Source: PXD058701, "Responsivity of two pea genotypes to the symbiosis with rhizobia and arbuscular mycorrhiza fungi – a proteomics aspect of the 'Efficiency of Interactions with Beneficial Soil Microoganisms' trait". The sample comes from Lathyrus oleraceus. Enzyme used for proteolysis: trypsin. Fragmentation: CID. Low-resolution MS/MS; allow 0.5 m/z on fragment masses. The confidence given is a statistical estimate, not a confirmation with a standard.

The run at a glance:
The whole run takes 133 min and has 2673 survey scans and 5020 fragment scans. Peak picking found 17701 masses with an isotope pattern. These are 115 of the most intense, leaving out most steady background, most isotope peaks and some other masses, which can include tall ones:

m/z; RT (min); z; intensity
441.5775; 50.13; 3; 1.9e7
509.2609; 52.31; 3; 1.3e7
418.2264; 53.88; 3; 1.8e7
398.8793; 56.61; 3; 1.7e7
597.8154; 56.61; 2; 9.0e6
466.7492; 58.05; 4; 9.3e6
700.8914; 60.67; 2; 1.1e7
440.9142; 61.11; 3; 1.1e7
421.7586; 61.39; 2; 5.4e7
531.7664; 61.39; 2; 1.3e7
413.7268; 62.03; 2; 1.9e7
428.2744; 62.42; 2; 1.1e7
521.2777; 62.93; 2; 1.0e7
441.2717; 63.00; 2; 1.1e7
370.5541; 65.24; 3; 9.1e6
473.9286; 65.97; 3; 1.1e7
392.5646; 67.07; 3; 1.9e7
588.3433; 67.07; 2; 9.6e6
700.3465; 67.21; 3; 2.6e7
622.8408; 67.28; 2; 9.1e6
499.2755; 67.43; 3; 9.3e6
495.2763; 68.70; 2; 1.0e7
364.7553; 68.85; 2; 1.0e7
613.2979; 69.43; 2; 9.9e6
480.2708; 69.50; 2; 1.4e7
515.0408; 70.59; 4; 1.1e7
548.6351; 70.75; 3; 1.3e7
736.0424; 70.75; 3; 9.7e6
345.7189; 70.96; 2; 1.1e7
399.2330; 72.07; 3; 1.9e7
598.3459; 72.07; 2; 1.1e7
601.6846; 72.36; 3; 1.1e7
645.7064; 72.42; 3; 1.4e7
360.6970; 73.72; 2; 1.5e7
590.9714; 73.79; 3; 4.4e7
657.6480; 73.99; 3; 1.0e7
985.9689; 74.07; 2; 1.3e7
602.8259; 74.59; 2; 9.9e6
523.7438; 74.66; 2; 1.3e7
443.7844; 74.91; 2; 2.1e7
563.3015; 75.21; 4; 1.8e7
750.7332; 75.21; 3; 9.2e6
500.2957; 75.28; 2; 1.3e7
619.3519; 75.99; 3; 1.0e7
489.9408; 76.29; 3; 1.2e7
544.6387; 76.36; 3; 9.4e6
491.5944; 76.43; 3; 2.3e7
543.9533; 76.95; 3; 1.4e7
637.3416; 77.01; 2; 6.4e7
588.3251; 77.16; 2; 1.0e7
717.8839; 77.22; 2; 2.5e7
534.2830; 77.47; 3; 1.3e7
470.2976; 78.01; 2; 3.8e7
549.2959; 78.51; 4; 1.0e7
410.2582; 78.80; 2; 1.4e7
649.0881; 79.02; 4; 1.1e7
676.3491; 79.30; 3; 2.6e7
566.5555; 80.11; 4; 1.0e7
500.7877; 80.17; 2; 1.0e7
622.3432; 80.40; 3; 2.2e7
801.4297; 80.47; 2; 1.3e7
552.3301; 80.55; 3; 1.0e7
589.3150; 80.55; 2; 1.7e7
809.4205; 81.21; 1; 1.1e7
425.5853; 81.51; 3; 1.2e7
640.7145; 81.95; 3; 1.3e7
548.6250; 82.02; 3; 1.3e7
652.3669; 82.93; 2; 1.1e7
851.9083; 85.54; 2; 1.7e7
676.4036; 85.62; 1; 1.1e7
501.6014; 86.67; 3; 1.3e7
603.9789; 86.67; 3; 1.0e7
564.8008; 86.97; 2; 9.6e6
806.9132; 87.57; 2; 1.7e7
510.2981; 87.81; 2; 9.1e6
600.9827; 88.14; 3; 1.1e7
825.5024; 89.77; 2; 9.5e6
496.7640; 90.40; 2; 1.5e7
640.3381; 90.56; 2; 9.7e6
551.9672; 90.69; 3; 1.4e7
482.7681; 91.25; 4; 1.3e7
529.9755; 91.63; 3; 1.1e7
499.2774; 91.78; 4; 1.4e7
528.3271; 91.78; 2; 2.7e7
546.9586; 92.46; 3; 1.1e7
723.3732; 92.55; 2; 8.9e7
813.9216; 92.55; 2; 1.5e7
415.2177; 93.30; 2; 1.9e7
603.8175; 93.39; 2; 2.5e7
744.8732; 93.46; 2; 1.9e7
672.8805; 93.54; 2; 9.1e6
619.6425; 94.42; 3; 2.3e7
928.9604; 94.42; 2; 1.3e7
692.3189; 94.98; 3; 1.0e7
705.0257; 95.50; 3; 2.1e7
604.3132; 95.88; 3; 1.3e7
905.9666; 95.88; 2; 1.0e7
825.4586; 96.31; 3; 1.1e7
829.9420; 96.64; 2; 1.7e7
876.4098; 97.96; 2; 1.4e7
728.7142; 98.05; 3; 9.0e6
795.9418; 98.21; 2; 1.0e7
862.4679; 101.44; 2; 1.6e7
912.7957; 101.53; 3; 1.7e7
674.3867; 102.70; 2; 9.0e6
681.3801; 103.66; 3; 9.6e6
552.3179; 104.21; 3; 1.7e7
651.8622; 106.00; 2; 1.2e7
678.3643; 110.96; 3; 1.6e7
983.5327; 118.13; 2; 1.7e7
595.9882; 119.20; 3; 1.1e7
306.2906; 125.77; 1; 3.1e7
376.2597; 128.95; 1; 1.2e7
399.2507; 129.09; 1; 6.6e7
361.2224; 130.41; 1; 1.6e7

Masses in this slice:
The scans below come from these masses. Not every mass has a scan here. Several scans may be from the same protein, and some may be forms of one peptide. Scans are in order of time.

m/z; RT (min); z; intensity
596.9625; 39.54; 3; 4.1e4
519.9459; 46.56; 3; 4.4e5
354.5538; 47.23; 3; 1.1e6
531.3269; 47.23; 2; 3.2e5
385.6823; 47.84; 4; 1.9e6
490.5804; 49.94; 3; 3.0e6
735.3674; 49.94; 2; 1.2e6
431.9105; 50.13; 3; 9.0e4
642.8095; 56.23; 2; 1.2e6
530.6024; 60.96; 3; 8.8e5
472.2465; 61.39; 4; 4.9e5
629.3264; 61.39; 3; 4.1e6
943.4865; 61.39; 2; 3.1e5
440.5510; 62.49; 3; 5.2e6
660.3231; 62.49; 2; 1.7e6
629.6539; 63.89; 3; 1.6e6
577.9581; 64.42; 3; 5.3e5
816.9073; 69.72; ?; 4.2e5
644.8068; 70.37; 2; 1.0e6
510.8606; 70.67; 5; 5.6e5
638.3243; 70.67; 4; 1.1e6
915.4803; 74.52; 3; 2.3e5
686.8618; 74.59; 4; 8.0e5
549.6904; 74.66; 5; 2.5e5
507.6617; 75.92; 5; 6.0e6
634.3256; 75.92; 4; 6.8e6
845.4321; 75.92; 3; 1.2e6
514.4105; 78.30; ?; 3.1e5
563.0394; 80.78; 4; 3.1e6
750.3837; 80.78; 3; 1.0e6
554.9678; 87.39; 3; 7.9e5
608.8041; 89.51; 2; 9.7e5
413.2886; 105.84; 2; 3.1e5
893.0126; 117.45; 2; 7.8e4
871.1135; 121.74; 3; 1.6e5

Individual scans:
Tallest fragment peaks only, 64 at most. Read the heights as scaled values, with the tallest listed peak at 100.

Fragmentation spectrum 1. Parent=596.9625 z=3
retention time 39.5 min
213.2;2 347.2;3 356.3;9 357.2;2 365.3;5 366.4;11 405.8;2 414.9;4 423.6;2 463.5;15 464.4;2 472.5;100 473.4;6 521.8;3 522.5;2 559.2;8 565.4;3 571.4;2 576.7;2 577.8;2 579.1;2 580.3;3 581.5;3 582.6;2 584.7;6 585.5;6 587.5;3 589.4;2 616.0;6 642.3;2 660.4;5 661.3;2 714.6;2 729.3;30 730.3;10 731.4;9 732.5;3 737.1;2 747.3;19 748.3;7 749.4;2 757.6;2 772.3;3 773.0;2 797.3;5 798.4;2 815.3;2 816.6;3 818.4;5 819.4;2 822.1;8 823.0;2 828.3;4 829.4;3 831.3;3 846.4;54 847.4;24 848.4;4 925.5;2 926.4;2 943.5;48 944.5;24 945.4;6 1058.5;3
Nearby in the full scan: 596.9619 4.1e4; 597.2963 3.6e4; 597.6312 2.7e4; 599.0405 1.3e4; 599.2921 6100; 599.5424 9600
Labelled peaks:
347.2,y3
589.4,y5
731.4,y7
366.4,y7++
521.8,y10++
616.0,y12++
559.2,b5
747.3,b7
1058.5,b10
822.1,b16++
729.3,b7-H2O
463.5,y9-H2O++ or b9-H2O++
472.5,y9++ or b9++
846.4,b8 or y8
943.5,y9 or b9
732.5,y7 isotope
Ranking:
#1 RAESDTSVPDAANKAEK, 99%
Protein: Damage-control phosphatase ARMT1-like metal-binding domain-containing protein (KIW84_013170, A0A9D5BJA6)

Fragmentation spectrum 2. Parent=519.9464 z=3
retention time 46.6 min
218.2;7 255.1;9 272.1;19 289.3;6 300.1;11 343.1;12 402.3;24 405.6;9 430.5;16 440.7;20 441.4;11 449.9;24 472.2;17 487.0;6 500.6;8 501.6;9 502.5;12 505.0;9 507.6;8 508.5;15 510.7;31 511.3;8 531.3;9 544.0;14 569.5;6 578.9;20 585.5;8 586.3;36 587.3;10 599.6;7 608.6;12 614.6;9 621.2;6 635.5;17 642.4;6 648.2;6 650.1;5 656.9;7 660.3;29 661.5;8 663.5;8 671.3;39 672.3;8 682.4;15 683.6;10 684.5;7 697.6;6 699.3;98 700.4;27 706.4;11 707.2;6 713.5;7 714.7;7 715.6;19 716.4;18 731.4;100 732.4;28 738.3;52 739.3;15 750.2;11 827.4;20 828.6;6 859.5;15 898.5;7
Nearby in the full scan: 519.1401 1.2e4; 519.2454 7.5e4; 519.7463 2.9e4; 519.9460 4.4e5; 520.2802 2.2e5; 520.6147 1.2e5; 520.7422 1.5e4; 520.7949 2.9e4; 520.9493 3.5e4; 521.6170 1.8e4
Labelled peaks:
218.2,y2
289.3,y3
402.3,y4
531.3,y5
660.3,y6
731.4,y7
859.5,y8
430.5,y8++
487.0,y9++
544.0,y10++
608.6,y11++
343.1,b3
472.2,b4
586.3,b5
699.3,b6
827.4,b7
898.5,b8
449.9,b8++
578.9,b10++
635.5,b11++
671.3,b12++
706.4,b13++
272.1,y3-NH3
642.4,y6-H2O
440.7,b8-H2O++
587.3,b5 isotope
661.5,y6 isotope
700.4,b6 isotope
732.4,y7 isotope
828.6,b7 isotope
Ranking:
#1 RGEENLKAEEIAAK, 99%
Protein: Remorin (KIW84_045206, A0A9D5ARF5)

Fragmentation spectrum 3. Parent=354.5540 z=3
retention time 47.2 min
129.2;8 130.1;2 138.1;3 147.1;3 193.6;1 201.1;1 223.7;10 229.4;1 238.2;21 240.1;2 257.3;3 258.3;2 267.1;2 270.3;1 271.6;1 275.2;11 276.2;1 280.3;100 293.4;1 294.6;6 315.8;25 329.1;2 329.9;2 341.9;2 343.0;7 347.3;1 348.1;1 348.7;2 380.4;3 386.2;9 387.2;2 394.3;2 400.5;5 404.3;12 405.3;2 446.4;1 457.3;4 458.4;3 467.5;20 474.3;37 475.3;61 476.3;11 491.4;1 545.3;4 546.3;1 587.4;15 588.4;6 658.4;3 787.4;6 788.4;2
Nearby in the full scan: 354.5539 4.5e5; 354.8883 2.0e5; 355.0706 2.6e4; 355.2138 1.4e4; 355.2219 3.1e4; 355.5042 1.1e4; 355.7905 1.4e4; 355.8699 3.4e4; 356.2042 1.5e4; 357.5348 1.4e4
Labelled peaks:
147.1,y1
275.2,y2
138.1,y2++
404.3,y3
475.3,y4
474.3,b4
587.4,b5
658.4,b6
787.4,b7
386.2,y3-H2O
387.2,y3-H2O isotope
405.3,y3 isotope
476.3,y4 isotope
788.4,b7 isotope
Ranking:
#1 LRGFIAEKK, 99%
Protein: L-ascorbate peroxidase, cytosolic (APX1, P48534)

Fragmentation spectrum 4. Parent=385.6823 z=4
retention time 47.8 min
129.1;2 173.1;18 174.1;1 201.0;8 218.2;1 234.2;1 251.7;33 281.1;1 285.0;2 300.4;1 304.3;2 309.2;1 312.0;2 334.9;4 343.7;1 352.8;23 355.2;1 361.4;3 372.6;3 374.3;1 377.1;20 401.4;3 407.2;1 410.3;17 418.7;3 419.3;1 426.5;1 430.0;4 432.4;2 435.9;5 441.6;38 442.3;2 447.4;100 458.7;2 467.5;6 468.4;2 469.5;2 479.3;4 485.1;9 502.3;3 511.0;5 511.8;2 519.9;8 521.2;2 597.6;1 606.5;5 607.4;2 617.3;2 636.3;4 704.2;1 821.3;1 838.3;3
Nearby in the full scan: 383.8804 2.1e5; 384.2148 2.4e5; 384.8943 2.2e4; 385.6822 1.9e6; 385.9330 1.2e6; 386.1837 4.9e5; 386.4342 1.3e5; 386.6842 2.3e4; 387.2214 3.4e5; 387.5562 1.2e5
Labelled peaks: none made
Ranking: no reliable match

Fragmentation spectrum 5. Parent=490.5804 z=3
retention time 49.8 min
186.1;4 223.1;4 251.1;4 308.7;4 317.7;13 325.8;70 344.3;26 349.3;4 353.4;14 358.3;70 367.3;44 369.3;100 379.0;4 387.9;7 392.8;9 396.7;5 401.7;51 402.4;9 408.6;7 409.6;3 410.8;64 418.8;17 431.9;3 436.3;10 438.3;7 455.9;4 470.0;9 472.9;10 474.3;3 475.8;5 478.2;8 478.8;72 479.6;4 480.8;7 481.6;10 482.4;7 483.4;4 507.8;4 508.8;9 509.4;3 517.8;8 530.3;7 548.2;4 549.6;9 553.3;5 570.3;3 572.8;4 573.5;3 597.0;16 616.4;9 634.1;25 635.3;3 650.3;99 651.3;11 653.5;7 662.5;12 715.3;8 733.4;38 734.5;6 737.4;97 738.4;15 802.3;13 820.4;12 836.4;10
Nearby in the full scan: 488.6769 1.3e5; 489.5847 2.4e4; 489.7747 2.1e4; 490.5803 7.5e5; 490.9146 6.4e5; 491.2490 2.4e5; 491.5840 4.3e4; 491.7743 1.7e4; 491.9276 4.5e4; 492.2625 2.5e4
Labelled peaks:
438.3,y3
553.3,y4
650.3,y5
325.8,y5++
737.4,y6
369.3,y6++
836.4,y7
418.8,y7++
517.8,y9++
186.1,b2
436.3,b4
317.7,b6++
733.4,b7
367.3,b7++
820.4,b8
410.8,b8++
662.5,b12++
715.3,b7-H2O
358.3,b7-H2O++
401.7,b8-H2O++
651.3,y5 isotope
734.5,b7 isotope
738.4,y6 isotope
Ranking:
#1 GKSYPTVSPDYQK, 99%
Protein: L-ascorbate peroxidase, cytosolic (APX1, P48534)

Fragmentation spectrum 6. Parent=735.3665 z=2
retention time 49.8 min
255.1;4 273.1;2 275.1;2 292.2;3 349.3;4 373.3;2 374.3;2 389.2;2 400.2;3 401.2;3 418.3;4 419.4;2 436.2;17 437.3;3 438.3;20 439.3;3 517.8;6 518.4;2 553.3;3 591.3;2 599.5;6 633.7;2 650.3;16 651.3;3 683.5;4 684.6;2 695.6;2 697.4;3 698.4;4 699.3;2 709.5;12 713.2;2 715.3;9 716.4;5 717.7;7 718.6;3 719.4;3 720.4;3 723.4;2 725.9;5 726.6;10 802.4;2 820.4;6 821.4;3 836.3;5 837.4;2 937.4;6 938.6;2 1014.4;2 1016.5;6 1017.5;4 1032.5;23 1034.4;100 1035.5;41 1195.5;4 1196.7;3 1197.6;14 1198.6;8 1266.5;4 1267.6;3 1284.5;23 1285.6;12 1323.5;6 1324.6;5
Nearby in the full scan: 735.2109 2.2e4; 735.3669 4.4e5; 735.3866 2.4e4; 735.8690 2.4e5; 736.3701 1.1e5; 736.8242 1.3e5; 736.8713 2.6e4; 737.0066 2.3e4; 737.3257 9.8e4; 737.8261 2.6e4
Same neutral mass as scan 5, at another charge and at about the same time. Recurring here: scan 5's b4, b8, y3, y4, y5, y7 and y9++.
Labelled peaks:
275.1,y2
438.3,y3
553.3,y4
650.3,y5
836.3,y7
937.4,y8
1034.4,y9
517.8,y9++
1197.6,y10
1284.5,y11
273.1,b3
436.2,b4
820.4,b8
1032.5,b10
1195.5,b11
1323.5,b12
1016.5,y9-H2O
1266.5,y11-H2O
255.1,b3-H2O
418.3,b4-H2O
715.3,b7-H2O
802.4,b8-H2O
1014.4,b10-H2O
726.6,precursor-H2O++
437.3,b4 isotope
439.3,y3 isotope
651.3,y5 isotope
821.4,b8 isotope
837.4,y7 isotope
938.6,y8 isotope
1035.5,y9 isotope
1198.6,y10 isotope
1285.6,y11 isotope
1324.6,b12 isotope
Ranking:
#1 GKSYPTVSPDYQK, 99%
Protein: L-ascorbate peroxidase, cytosolic (APX1, P48534)

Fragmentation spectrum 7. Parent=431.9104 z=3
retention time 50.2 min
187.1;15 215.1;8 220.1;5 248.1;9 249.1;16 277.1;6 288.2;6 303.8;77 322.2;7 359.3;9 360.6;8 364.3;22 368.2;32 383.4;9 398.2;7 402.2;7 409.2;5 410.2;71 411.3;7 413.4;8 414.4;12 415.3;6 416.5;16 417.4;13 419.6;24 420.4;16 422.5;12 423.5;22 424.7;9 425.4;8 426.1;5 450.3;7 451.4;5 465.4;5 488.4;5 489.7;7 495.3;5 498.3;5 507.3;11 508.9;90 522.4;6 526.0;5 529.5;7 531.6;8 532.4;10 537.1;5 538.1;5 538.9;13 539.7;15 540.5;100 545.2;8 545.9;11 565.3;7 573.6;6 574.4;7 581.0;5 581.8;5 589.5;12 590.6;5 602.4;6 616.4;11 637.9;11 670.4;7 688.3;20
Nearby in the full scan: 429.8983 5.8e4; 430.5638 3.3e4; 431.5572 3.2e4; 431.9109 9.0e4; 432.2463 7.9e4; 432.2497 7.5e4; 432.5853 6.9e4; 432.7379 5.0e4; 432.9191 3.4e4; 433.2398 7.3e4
Labelled peaks:
322.2,y2
450.3,y3
507.3,y4
303.8,y5++
540.5,y9++
215.1,b2
688.3,b6
187.1,a2
288.2,a3
Ranking:
#1 TLTKEDVGKFR, 99%
Protein: Transmembrane 9 superfamily member (KIW84_013468, A0A9D5BKH2)

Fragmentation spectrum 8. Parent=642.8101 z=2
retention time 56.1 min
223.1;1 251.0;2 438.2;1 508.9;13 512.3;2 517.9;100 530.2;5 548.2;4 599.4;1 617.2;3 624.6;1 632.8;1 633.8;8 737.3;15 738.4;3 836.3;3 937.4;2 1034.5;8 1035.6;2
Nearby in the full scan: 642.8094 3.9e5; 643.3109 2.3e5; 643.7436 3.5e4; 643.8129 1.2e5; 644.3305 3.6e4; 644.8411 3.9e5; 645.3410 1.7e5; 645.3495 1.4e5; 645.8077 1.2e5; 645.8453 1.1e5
Against scan 6, this peptide measures about 185.11 Da lighter. The peaks in common include scan 6's y3, y7, y8, y9 and y9++.
Labelled peaks:
438.2,y3
737.3,y6
836.3,y7
937.4,y8
1034.5,y9
517.9,y9++
548.2,b5
508.9,y9-H2O++
530.2,b5-H2O
617.2,b6-H2O
223.1,a2
633.8,precursor-H2O++
738.4,y6 isotope
1035.6,y9 isotope
Ranking:
#1 SYPTVSPDYQK, 99%
Protein: L-ascorbate peroxidase, cytosolic (APX1, P48534)

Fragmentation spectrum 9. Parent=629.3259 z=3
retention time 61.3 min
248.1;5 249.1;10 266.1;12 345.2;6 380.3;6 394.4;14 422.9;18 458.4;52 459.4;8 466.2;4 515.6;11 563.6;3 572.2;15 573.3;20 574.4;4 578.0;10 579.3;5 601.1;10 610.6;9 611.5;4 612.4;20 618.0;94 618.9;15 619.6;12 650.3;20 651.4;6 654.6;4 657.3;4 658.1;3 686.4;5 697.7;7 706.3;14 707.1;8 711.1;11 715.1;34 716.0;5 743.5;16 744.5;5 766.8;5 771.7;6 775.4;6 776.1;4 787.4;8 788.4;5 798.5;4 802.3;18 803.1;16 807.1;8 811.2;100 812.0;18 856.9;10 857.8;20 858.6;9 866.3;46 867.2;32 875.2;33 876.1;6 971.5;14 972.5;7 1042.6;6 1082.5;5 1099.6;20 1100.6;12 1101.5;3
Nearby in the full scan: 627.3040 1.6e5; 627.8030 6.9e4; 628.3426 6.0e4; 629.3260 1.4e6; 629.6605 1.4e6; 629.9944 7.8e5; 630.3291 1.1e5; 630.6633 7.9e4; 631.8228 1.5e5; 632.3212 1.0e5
Labelled peaks:
345.2,y3
458.4,y4
573.3,y5
686.4,y6
743.5,y7
971.5,y9
1042.6,y10
1099.6,y11
654.6,y13++
711.1,y14++
775.4,y15++
811.2,y16++
875.2,y17++
266.1,b2
466.2,b4
579.3,b5
650.3,b6
787.4,b7
394.4,b7++
422.9,b8++
515.6,b10++
572.2,b11++
601.1,b12++
657.3,b13++
715.1,b14++
807.1,b16++
1082.5,y11-NH3
248.1,b2-H2O
249.1,b2-NH3
459.4,y4 isotope
574.4,y5 isotope
651.4,b6 isotope
744.5,y7 isotope
788.4,b7 isotope
972.5,y9 isotope
1100.6,y11 isotope
Ranking:
#1 HQAELAHGANNGLDIAVR, 99%
Protein: L-ascorbate peroxidase, cytosolic (APX1, P48534)

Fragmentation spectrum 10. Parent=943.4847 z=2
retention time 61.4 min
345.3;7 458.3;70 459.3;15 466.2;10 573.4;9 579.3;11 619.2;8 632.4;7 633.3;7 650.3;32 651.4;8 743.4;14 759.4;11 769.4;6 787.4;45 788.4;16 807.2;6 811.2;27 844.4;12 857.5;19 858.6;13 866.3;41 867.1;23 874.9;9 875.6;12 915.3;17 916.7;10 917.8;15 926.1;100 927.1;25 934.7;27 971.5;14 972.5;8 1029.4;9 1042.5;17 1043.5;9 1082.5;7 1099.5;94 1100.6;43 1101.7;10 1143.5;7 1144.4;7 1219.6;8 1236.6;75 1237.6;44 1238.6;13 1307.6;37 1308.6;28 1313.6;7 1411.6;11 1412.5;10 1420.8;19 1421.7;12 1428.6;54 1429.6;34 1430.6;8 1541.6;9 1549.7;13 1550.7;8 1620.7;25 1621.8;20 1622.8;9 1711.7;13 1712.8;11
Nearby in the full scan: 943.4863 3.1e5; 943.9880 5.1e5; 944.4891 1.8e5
The same neutral mass as scan 9, in a different charge state and at about the same time. Shared peaks include that scan's y4, y5, y7, y9, y10, y11, y16++ and y17++.
Labelled peaks:
345.3,y3
458.3,y4
573.4,y5
743.4,y7
857.5,y8
971.5,y9
1042.5,y10
1099.5,y11
1236.6,y12
1307.6,y13
1420.8,y14
1549.7,y15
1620.7,y16
811.2,y16++
874.9,y17++
466.2,b4
579.3,b5
650.3,b6
787.4,b7
844.4,b8
915.3,b9
1029.4,b10
1143.5,b11
1313.6,b13
1428.6,b14
1541.6,b15
807.2,b16++
1711.7,b17
1082.5,y11-NH3
1219.6,y12-NH3
632.4,b6-H2O
633.3,b6-NH3
769.4,b7-H2O
1411.6,b14-NH3
759.4,a7
934.7,precursor-H2O++
459.3,y4 isotope
651.4,b6 isotope
788.4,b7 isotope
858.6,y8 isotope
972.5,y9 isotope
1043.5,y10 isotope
1100.6,y11 isotope
1144.4,b11 isotope
1237.6,y12 isotope
1308.6,y13 isotope
1412.5,b14-NH3 isotope
1421.7,y14 isotope
1429.6,b14 isotope
1550.7,y15 isotope
1621.8,y16 isotope
1712.8,b17 isotope
Ranking:
#1 HQAELAHGANNGLDIAVR, 99%
Protein: L-ascorbate peroxidase, cytosolic (APX1, P48534)

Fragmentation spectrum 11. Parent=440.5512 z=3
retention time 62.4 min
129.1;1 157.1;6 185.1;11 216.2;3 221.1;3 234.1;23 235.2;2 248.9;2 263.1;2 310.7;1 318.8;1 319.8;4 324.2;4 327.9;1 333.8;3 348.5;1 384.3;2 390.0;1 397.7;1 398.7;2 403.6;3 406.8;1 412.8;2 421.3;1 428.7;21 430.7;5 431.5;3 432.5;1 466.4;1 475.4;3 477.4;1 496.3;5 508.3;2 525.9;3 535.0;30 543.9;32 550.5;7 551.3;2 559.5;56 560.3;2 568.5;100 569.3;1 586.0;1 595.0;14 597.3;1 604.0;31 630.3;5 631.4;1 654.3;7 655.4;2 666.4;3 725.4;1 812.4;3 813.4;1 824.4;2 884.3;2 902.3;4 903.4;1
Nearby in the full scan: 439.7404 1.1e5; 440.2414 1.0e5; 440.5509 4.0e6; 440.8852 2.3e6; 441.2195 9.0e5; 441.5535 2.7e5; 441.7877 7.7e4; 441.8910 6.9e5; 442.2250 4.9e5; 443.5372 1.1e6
Labelled peaks:
234.1,y2
496.3,y4
654.3,y6
725.4,y7
812.4,y8
475.4,y9++
568.5,y10++
604.0,y11++
185.1,b2
666.4,b6
333.8,b6++
824.4,b8
412.8,b8++
543.9,b10++
216.2,y2-H2O
559.5,y10-H2O++
595.0,y11-H2O++
403.6,b8-H2O++
535.0,b10-H2O++
157.1,a2
655.4,y6 isotope
813.4,y8 isotope
Ranking:
#1 LAWHSAGTFDSK, 99%
Protein: L-ascorbate peroxidase, cytosolic (APX1, P48534)

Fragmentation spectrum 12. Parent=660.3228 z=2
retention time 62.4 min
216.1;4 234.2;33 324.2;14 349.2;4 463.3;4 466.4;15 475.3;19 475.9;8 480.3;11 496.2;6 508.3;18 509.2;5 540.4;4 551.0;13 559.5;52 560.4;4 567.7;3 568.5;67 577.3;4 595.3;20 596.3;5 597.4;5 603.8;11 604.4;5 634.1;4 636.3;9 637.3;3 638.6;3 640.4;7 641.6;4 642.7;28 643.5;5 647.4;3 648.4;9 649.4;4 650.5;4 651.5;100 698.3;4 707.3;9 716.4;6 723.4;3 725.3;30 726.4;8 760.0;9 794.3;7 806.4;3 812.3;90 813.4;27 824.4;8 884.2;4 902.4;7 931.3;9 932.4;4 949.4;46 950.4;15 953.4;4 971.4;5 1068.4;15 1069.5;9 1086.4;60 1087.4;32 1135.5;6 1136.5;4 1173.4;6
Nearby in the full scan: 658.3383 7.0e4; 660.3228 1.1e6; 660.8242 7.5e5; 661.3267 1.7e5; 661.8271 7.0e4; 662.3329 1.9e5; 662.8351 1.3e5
The same neutral mass as scan 11, at another charge and at about the same time. Recurring here: scan 11's b8, y2, y4, y7, y8, y9++, y10++ and y11++.
Labelled peaks:
234.2,y2
349.2,y3
496.2,y4
725.3,y7
812.3,y8
949.4,y9
475.3,y9++
1135.5,y10
568.5,y10++
603.8,y11++
508.3,b4
595.3,b5
723.4,b7
824.4,b8
971.4,b9
1086.4,b10
1173.4,b11
216.1,y2-H2O
636.3,y6-H2O
707.3,y7-H2O
794.3,y8-H2O
931.3,y9-H2O
466.4,y9-H2O++
577.3,b5-H2O
648.4,b6-H2O
806.4,b8-H2O
953.4,b9-H2O
1068.4,b10-H2O
480.3,a4
651.5,precursor-H2O++
509.2,b4 isotope
596.3,b5 isotope
649.4,b6-H2O isotope
726.4,y7 isotope
813.4,y8 isotope
950.4,y9 isotope
1069.5,b10-H2O isotope
1087.4,b10 isotope
1136.5,y10 isotope
Ranking:
#1 LAWHSAGTFDSK, 99%
Protein: L-ascorbate peroxidase, cytosolic (APX1, P48534)

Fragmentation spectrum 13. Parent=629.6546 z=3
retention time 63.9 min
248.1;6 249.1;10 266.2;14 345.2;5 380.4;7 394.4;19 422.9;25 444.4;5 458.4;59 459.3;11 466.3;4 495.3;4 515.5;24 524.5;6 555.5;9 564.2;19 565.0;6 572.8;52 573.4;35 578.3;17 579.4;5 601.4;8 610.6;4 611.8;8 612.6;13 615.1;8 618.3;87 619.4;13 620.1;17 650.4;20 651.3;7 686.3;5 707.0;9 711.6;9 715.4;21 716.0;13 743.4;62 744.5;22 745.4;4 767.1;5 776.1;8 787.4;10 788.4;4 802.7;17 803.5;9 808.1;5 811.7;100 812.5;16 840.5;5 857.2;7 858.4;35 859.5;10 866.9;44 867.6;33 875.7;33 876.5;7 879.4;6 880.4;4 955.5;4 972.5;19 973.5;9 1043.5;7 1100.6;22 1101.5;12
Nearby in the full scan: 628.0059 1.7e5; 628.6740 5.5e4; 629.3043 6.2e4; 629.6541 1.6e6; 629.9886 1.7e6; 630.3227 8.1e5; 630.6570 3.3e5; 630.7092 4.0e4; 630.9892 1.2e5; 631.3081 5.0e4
Compared with scan 9, the neutral mass is about 0.99 Da heavier. Recurring here: that scan's y3, y4, y5, y6, y7, y14++, y16++ and y17++.
Labelled peaks:
345.2,y3
458.4,y4
573.4,y5
686.3,y6
743.4,y7
858.4,y8
972.5,y9
1043.5,y10
1100.6,y11
711.6,y14++
776.1,y15++
811.7,y16++
875.7,y17++
266.2,b2
466.3,b4
650.4,b6
787.4,b7
394.4,b7++
422.9,b8++
515.5,b10++
572.8,b11++
601.4,b12++
715.4,b14++
857.2,b17++
840.5,y8-H2O
955.5,y9-NH3
248.1,b2-H2O
249.1,b2-NH3
459.3,y4 isotope
651.3,b6 isotope
744.5,y7 isotope
788.4,b7 isotope
859.5,y8 isotope
973.5,y9 isotope
1101.5,y11 isotope
Ranking:
#1 HQAELAHGANN[Deamidated]GLDIAVR, 98%
Protein: L-ascorbate peroxidase, cytosolic (APX1, P48534)

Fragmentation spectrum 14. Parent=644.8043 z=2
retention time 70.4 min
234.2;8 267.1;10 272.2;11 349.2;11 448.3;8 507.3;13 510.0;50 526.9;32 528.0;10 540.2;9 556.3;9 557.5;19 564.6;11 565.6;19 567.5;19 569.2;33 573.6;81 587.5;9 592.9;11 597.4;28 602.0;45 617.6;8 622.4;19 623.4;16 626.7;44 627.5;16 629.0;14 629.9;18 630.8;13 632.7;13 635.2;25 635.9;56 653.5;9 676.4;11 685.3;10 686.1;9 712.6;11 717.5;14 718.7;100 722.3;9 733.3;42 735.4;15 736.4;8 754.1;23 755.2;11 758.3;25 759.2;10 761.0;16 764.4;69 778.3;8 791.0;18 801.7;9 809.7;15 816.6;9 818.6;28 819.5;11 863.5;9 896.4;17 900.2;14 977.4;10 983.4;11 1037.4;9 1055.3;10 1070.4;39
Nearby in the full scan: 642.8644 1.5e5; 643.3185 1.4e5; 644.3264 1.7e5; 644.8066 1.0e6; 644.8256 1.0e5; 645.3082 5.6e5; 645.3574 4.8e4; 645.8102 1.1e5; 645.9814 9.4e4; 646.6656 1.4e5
Labelled peaks:
234.2,y2
349.2,y3
448.3,y4
676.4,y6
733.3,y7
896.4,y8
983.4,y9
1070.4,y10
556.3,b5
1055.3,b10
1037.4,b10-H2O
635.9,precursor-H2O++
Ranking:
#1 AFSSYGDIVDSK, 99%
Protein: RRM domain-containing protein (KIW84_074267, A0A9D4VRV7)

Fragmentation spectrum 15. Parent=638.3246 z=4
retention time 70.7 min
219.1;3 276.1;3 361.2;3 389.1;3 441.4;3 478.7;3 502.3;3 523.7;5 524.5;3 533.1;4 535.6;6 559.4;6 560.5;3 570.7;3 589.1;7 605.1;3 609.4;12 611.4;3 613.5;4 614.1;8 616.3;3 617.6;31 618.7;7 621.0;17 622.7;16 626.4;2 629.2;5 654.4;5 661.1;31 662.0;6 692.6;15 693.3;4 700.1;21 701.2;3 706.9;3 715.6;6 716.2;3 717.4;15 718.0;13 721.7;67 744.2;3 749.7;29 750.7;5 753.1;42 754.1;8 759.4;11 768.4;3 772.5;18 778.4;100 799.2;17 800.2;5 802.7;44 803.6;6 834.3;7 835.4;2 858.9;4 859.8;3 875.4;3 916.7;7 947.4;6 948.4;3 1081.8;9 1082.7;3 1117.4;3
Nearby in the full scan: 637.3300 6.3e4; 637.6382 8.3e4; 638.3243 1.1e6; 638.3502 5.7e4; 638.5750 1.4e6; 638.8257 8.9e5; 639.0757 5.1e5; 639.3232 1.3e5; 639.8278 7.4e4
Labelled peaks:
768.4,y7
617.6,y12++
661.1,y13++
717.4,y14++
753.1,y15++
802.7,y16++
858.9,y17++
916.7,y18++
692.6,y20+++
1081.8,y21++
721.7,y21+++
759.4,y22+++
778.4,y23+++
219.1,b2
276.1,b3
389.1,b4
834.3,b8
947.4,b9
1117.4,b11
749.7,b23+++
948.4,b9 isotope
Ranking:
#1 AM[Oxidation]GLSDQDIVALSGGHTIGAAHKER, 99%
Protein: L-ascorbate peroxidase, cytosolic (APX1, P48534)

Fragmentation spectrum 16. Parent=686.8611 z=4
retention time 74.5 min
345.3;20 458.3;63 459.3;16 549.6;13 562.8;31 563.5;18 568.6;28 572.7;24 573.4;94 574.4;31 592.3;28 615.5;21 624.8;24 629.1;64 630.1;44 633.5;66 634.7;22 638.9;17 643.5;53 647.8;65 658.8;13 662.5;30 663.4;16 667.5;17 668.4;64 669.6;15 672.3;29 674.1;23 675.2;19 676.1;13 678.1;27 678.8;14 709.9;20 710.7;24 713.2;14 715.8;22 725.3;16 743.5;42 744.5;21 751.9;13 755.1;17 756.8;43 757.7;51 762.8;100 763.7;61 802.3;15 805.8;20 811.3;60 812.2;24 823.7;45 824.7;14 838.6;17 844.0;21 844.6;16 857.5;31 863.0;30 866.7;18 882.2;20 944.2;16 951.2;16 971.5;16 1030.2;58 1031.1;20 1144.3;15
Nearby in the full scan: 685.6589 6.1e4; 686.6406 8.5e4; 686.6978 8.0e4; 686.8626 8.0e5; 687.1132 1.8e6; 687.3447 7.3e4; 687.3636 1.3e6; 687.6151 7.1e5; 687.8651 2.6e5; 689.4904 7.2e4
Against scan 9, this peptide measures about 858.46 Da heavier. Shared peaks include scan 9's y3, y4, y5, y7, y9 and y16++. Moved by the same mass, divided by the ion's charge: scan 9's b7++ to 823.7 (b16++ here), b12++ to 1030.2 (b21++ here), b14++ to 1144.3 (b23++ here).
Labelled peaks:
345.3,y3
458.3,y4
573.4,y5
743.5,y7
857.5,y8
971.5,y9
811.3,y16++
672.3,y19+++
762.8,y22+++
882.2,y26+++
562.8,b11++
755.1,b15++
823.7,b16++
568.6,b17+++
592.3,b18+++
1030.2,b21++
1144.3,b23++
668.4,b20+++ or y6-H2O
459.3,y4 isotope
574.4,y5 isotope
744.5,y7 isotope
Ranking:
#1 TGGPFGTIKHQAELAHGANNGLDIAVR, 99%
Protein: L-ascorbate peroxidase, cytosolic (APX1, P48534)

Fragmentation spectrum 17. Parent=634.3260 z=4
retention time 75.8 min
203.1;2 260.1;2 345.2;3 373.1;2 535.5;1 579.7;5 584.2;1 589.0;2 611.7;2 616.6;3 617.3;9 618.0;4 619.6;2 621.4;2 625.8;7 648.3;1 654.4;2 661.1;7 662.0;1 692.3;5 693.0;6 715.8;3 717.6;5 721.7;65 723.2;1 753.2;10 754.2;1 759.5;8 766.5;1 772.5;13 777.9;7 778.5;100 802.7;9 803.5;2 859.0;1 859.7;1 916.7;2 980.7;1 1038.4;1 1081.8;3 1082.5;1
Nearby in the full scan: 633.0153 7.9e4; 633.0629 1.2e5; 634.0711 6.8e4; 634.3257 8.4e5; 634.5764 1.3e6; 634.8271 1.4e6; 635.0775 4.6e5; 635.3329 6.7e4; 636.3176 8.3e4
Compared with scan 15, the neutral mass is about 15.99 Da lighter. Recurring here: that scan's y14++, y15++, y16++, y18++, y21++, y21+++, y22+++ and y23+++. Shifted by that mass: scan 15's b3 to 260.1, b4 to 373.1.
Labelled peaks:
617.3,y12++
661.1,y13++
717.6,y14++
753.2,y15++
802.7,y16++
916.7,y18++
1081.8,y21++
721.7,y21+++
759.5,y22+++
778.5,y23+++
260.1,b3
373.1,b4
345.2,a4
772.5,y23-NH3+++ or y23-H2O+++
Ranking:
#1 AMGLSDQDIVALSGGHTIGAAHKER, 99%
Protein: L-ascorbate peroxidase, cytosolic (APX1, P48534)

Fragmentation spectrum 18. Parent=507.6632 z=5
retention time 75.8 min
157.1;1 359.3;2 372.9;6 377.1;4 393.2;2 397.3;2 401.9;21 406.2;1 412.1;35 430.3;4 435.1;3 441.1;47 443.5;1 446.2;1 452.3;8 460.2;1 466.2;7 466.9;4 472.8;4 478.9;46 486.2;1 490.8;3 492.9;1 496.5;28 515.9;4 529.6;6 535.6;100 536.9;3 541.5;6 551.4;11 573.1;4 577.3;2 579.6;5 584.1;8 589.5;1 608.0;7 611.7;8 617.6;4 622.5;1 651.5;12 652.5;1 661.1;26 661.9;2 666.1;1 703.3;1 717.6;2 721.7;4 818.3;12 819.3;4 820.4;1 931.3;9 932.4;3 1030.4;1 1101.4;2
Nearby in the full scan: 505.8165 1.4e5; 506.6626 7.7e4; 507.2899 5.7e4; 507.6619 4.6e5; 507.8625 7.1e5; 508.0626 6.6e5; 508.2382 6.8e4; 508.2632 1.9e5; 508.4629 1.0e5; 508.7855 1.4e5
Same neutral mass as scan 17, at another charge and at about the same time. Recurring here: that scan's y12++, y13++ and y14++.
Labelled peaks:
617.6,y12++
412.1,y12+++
661.1,y13++
717.6,y14++
478.9,y14+++
535.6,y16+++
573.1,y17+++
818.3,b8
931.3,b9
1101.4,b11
651.5,b13++
441.1,y13+++ or y8++
496.5,y15-H2O+++ or y15-NH3+++
819.3,b8 isotope
932.4,b9 isotope
Ranking:
#1 AMGLSDQDIVALSGGHTIGAAHKER, 90%
Protein: L-ascorbate peroxidase, cytosolic (APX1, P48534)

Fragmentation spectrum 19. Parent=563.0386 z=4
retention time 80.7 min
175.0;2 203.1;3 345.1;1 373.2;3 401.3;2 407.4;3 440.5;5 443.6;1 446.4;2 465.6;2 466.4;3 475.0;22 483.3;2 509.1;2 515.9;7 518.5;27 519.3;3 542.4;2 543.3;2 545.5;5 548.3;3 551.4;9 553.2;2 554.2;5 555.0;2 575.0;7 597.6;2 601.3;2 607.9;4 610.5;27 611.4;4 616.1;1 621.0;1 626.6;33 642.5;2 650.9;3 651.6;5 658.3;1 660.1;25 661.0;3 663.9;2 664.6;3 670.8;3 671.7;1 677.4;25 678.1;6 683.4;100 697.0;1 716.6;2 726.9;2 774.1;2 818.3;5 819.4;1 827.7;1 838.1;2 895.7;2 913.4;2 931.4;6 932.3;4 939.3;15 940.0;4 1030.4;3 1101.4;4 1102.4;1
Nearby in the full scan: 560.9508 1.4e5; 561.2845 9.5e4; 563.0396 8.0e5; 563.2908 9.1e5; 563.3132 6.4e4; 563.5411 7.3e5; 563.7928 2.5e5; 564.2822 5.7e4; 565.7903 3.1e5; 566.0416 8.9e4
Relative to scan 17, the neutral mass is about 285.15 Da lighter. The peaks in common include that scan's b4. Moved by the same mass, divided by the ion's charge: scan 17's y12++ to 475.0 (y10++ here), y13++ to 518.5 (y11++ here), y15++ to 610.5 (y13++ here), y16++ to 660.1 (y14++ here), y18++ to 774.1 (y16++ here).
Labelled peaks:
475.0,y10++
518.5,y11++
610.5,y13++
660.1,y14++
716.6,y15++
774.1,y16++
626.6,y19+++
683.4,y21+++
203.1,b2
373.2,b4
818.3,b8
1030.4,b10
1101.4,b11
551.4,b11++
607.9,b12++
670.8,b14-H2O++
677.4,y21-H2O+++ or y21-NH3+++
819.4,b8 isotope
1102.4,b11 isotope
Ranking:
#1 AMGLSDQDIVALSGGHTIGAAHK, 99%
Protein: L-ascorbate peroxidase, cytosolic (APX1, P48534)

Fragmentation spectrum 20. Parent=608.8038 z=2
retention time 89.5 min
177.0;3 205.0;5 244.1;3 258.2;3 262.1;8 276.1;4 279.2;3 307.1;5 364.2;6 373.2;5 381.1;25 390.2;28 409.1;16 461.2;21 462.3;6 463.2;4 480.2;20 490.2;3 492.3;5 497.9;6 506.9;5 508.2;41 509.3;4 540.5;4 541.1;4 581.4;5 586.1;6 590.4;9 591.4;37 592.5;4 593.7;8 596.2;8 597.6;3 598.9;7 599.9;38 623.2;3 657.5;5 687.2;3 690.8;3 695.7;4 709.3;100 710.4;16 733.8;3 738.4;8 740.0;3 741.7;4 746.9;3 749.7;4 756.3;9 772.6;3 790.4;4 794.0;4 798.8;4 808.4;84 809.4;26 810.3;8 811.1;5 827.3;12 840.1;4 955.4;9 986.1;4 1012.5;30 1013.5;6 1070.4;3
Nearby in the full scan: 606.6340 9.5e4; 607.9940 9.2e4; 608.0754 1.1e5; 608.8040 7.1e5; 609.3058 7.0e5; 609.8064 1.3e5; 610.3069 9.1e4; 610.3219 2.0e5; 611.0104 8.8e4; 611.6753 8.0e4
Labelled peaks:
276.1,y2
390.2,y3
461.2,y4
709.3,y6
808.4,y7
955.4,y8
1012.5,y9
506.9,y9++
205.0,b2
262.1,b3
409.1,b4
508.2,b5
756.3,b7
827.3,b8
1070.4,b10
258.2,y2-H2O
790.4,y7-H2O
244.1,b3-H2O
490.2,b5-H2O
738.4,b7-H2O
177.0,a2
381.1,a4
480.2,a5
599.9,precursor-H2O++
462.3,y4 isotope
509.3,b5 isotope
710.4,y6 isotope
809.4,y7 isotope
1013.5,y9 isotope
Ranking:
#1 GFGFVTFANEK, 99%
Protein: RRM domain-containing protein (KIW84_074267, A0A9D4VRV7)

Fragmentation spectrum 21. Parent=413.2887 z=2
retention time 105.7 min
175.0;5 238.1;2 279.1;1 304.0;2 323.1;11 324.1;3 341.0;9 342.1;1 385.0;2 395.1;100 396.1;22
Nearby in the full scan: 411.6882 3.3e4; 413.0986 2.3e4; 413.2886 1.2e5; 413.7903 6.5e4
Labelled peaks: none made
Ranking: not identified

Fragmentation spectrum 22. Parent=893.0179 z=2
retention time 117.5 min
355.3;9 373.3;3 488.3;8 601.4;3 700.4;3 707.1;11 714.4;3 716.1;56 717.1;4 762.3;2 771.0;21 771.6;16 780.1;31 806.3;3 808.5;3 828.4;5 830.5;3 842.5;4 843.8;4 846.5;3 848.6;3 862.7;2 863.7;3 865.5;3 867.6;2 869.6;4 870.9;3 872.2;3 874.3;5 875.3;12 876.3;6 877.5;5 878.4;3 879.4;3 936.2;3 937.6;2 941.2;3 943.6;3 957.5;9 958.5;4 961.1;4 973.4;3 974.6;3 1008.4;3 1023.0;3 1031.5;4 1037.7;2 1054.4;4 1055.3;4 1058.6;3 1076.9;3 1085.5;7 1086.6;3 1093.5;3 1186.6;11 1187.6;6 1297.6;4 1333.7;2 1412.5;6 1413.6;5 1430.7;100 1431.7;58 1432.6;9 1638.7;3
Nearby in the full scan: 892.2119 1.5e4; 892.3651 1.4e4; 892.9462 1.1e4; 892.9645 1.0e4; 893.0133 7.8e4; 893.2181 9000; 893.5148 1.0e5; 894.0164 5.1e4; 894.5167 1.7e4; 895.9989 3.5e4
Labelled peaks:
373.3,y3
488.3,y4
601.4,y5
714.4,y6
842.5,y7
957.5,y8
1085.5,y9
1186.6,y10
1333.7,y11
1430.7,y12
716.1,y12++
780.1,y13++
700.4,b6
828.4,b7
1297.6,b11
1638.7,b14
707.1,y12-H2O++
771.0,y13-H2O++
1054.4,b9-NH3
355.3,b3 or y3-H2O
958.5,y8 isotope
1055.3,b9-NH3 isotope
1086.6,y9 isotope
1187.6,y10 isotope
1431.7,y12 isotope
Ranking:
#1 ILQPFTQDQLLDLLK, 90%
Protein: UBP1-associated protein 2C (KIW84_073082, A0A9D4ZWU4)

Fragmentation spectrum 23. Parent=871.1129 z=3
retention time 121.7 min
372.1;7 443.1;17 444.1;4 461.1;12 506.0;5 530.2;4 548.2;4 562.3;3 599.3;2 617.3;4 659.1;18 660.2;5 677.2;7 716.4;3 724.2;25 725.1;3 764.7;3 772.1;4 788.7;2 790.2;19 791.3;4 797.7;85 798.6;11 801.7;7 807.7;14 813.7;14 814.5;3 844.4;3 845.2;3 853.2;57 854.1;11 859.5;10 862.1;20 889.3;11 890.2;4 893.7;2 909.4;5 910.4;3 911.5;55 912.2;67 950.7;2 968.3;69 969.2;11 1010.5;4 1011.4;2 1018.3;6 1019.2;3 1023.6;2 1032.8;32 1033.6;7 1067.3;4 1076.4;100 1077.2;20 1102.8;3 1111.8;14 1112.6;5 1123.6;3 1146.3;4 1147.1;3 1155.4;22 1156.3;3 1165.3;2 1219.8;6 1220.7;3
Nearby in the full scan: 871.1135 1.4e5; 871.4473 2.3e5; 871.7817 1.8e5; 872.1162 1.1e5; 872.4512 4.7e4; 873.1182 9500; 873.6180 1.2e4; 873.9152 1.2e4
Labelled peaks:
909.4,y7
1010.5,y8
1123.6,y9
724.2,y12++
797.7,y13++
862.1,y14++
911.5,y15++
968.3,y16++
1032.8,y17++
1076.4,y18++
1111.8,y19++
1155.4,y20++
813.7,y21+++
461.1,b4
548.2,b5
677.2,b6
790.2,b7
889.3,b8
1018.3,b9
1165.3,b10
372.1,b3-H2O
443.1,b4-H2O
530.2,b5-H2O
659.1,b6-H2O
444.1,b4-H2O isotope
660.2,b6-H2O isotope
791.3,b7 isotope
890.2,b8 isotope
910.4,y7 isotope
1011.4,y8 isotope
1019.2,b9 isotope
Ranking:
#1 [Acetyl]-MESASELVEFPLLLTPIHSHYR, 99%
Protein: Damage-control phosphatase ARMT1-like metal-binding domain-containing protein (KIW84_013170, A0A9D5BJA6)

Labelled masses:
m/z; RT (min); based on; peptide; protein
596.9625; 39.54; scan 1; RAESDTSVPDAANKAEK; Damage-control phosphatase ARMT1-like metal-binding domain-containing protein (A0A9D5BJA6)
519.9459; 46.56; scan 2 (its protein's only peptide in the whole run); RGEENLKAEEIAAK; Remorin (A0A9D5ARF5) (rests on one peptide)
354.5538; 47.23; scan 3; LRGFIAEKK; APX1
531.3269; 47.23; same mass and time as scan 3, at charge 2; LRGFIAEKK; APX1
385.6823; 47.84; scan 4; unknown; -
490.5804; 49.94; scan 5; GKSYPTVSPDYQK; APX1
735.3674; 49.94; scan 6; GKSYPTVSPDYQK; APX1
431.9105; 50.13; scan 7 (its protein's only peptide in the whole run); TLTKEDVGKFR; Transmembrane 9 superfamily member (A0A9D5BKH2) (rests on one peptide)
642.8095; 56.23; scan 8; SYPTVSPDYQK; APX1
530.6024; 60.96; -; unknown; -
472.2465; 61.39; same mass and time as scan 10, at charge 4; HQAELAHGANNGLDIAVR; APX1
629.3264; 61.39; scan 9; HQAELAHGANNGLDIAVR; APX1
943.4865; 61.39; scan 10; HQAELAHGANNGLDIAVR; APX1
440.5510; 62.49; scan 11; LAWHSAGTFDSK; APX1
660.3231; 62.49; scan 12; LAWHSAGTFDSK; APX1
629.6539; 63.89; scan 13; HQAELAHGANN[Deamidated]GLDIAVR; APX1
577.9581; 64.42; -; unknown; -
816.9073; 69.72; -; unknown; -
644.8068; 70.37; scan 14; AFSSYGDIVDSK; RRM domain-containing protein (A0A9D4VRV7)
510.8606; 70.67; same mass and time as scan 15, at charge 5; AM[Oxidation]GLSDQDIVALSGGHTIGAAHKER; APX1
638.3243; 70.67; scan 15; AM[Oxidation]GLSDQDIVALSGGHTIGAAHKER; APX1
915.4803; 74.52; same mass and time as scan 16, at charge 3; TGGPFGTIKHQAELAHGANNGLDIAVR; APX1
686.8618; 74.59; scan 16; TGGPFGTIKHQAELAHGANNGLDIAVR; APX1
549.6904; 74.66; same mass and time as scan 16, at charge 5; TGGPFGTIKHQAELAHGANNGLDIAVR; APX1
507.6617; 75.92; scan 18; AMGLSDQDIVALSGGHTIGAAHKER; APX1
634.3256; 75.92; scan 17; AMGLSDQDIVALSGGHTIGAAHKER; APX1
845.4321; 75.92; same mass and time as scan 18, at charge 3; AMGLSDQDIVALSGGHTIGAAHKER; APX1
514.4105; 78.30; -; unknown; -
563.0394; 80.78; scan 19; AMGLSDQDIVALSGGHTIGAAHK; APX1
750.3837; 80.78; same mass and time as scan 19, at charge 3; AMGLSDQDIVALSGGHTIGAAHK; APX1
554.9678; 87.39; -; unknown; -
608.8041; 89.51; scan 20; GFGFVTFANEK; RRM domain-containing protein (A0A9D4VRV7)
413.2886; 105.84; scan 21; unknown; -
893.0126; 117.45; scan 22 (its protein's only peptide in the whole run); ILQPFTQDQLLDLLK; UBP1-associated protein 2C (A0A9D4ZWU4) (rests on one peptide)
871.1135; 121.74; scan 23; [Acetyl]-MESASELVEFPLLLTPIHSHYR; Damage-control phosphatase ARMT1-like metal-binding domain-containing protein (A0A9D5BJA6)

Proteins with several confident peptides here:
- Scans 1 and 23: 2 peptides of Damage-control phosphatase ARMT1-like metal-binding domain-containing protein (KIW84_013170, A0A9D5BJA6). These scans cover residues 1-22 and 59-75 of its 367 residues.
- Scans 3, 5, 6, 8, 9, 10, 11, 12, 13, 15, 16, 17, 18 and 19: 8 peptides of L-ascorbate peroxidase, cytosolic (APX1, P48534). These scans cover residues 2-14, 23-31, 39-50, 53-79 and 148-172 of its 250 residues.
- Scans 14 and 20: 2 peptides of RRM domain-containing protein (KIW84_074267, A0A9D4VRV7). These scans cover residues 27-38 and 50-60 of its 158 residues.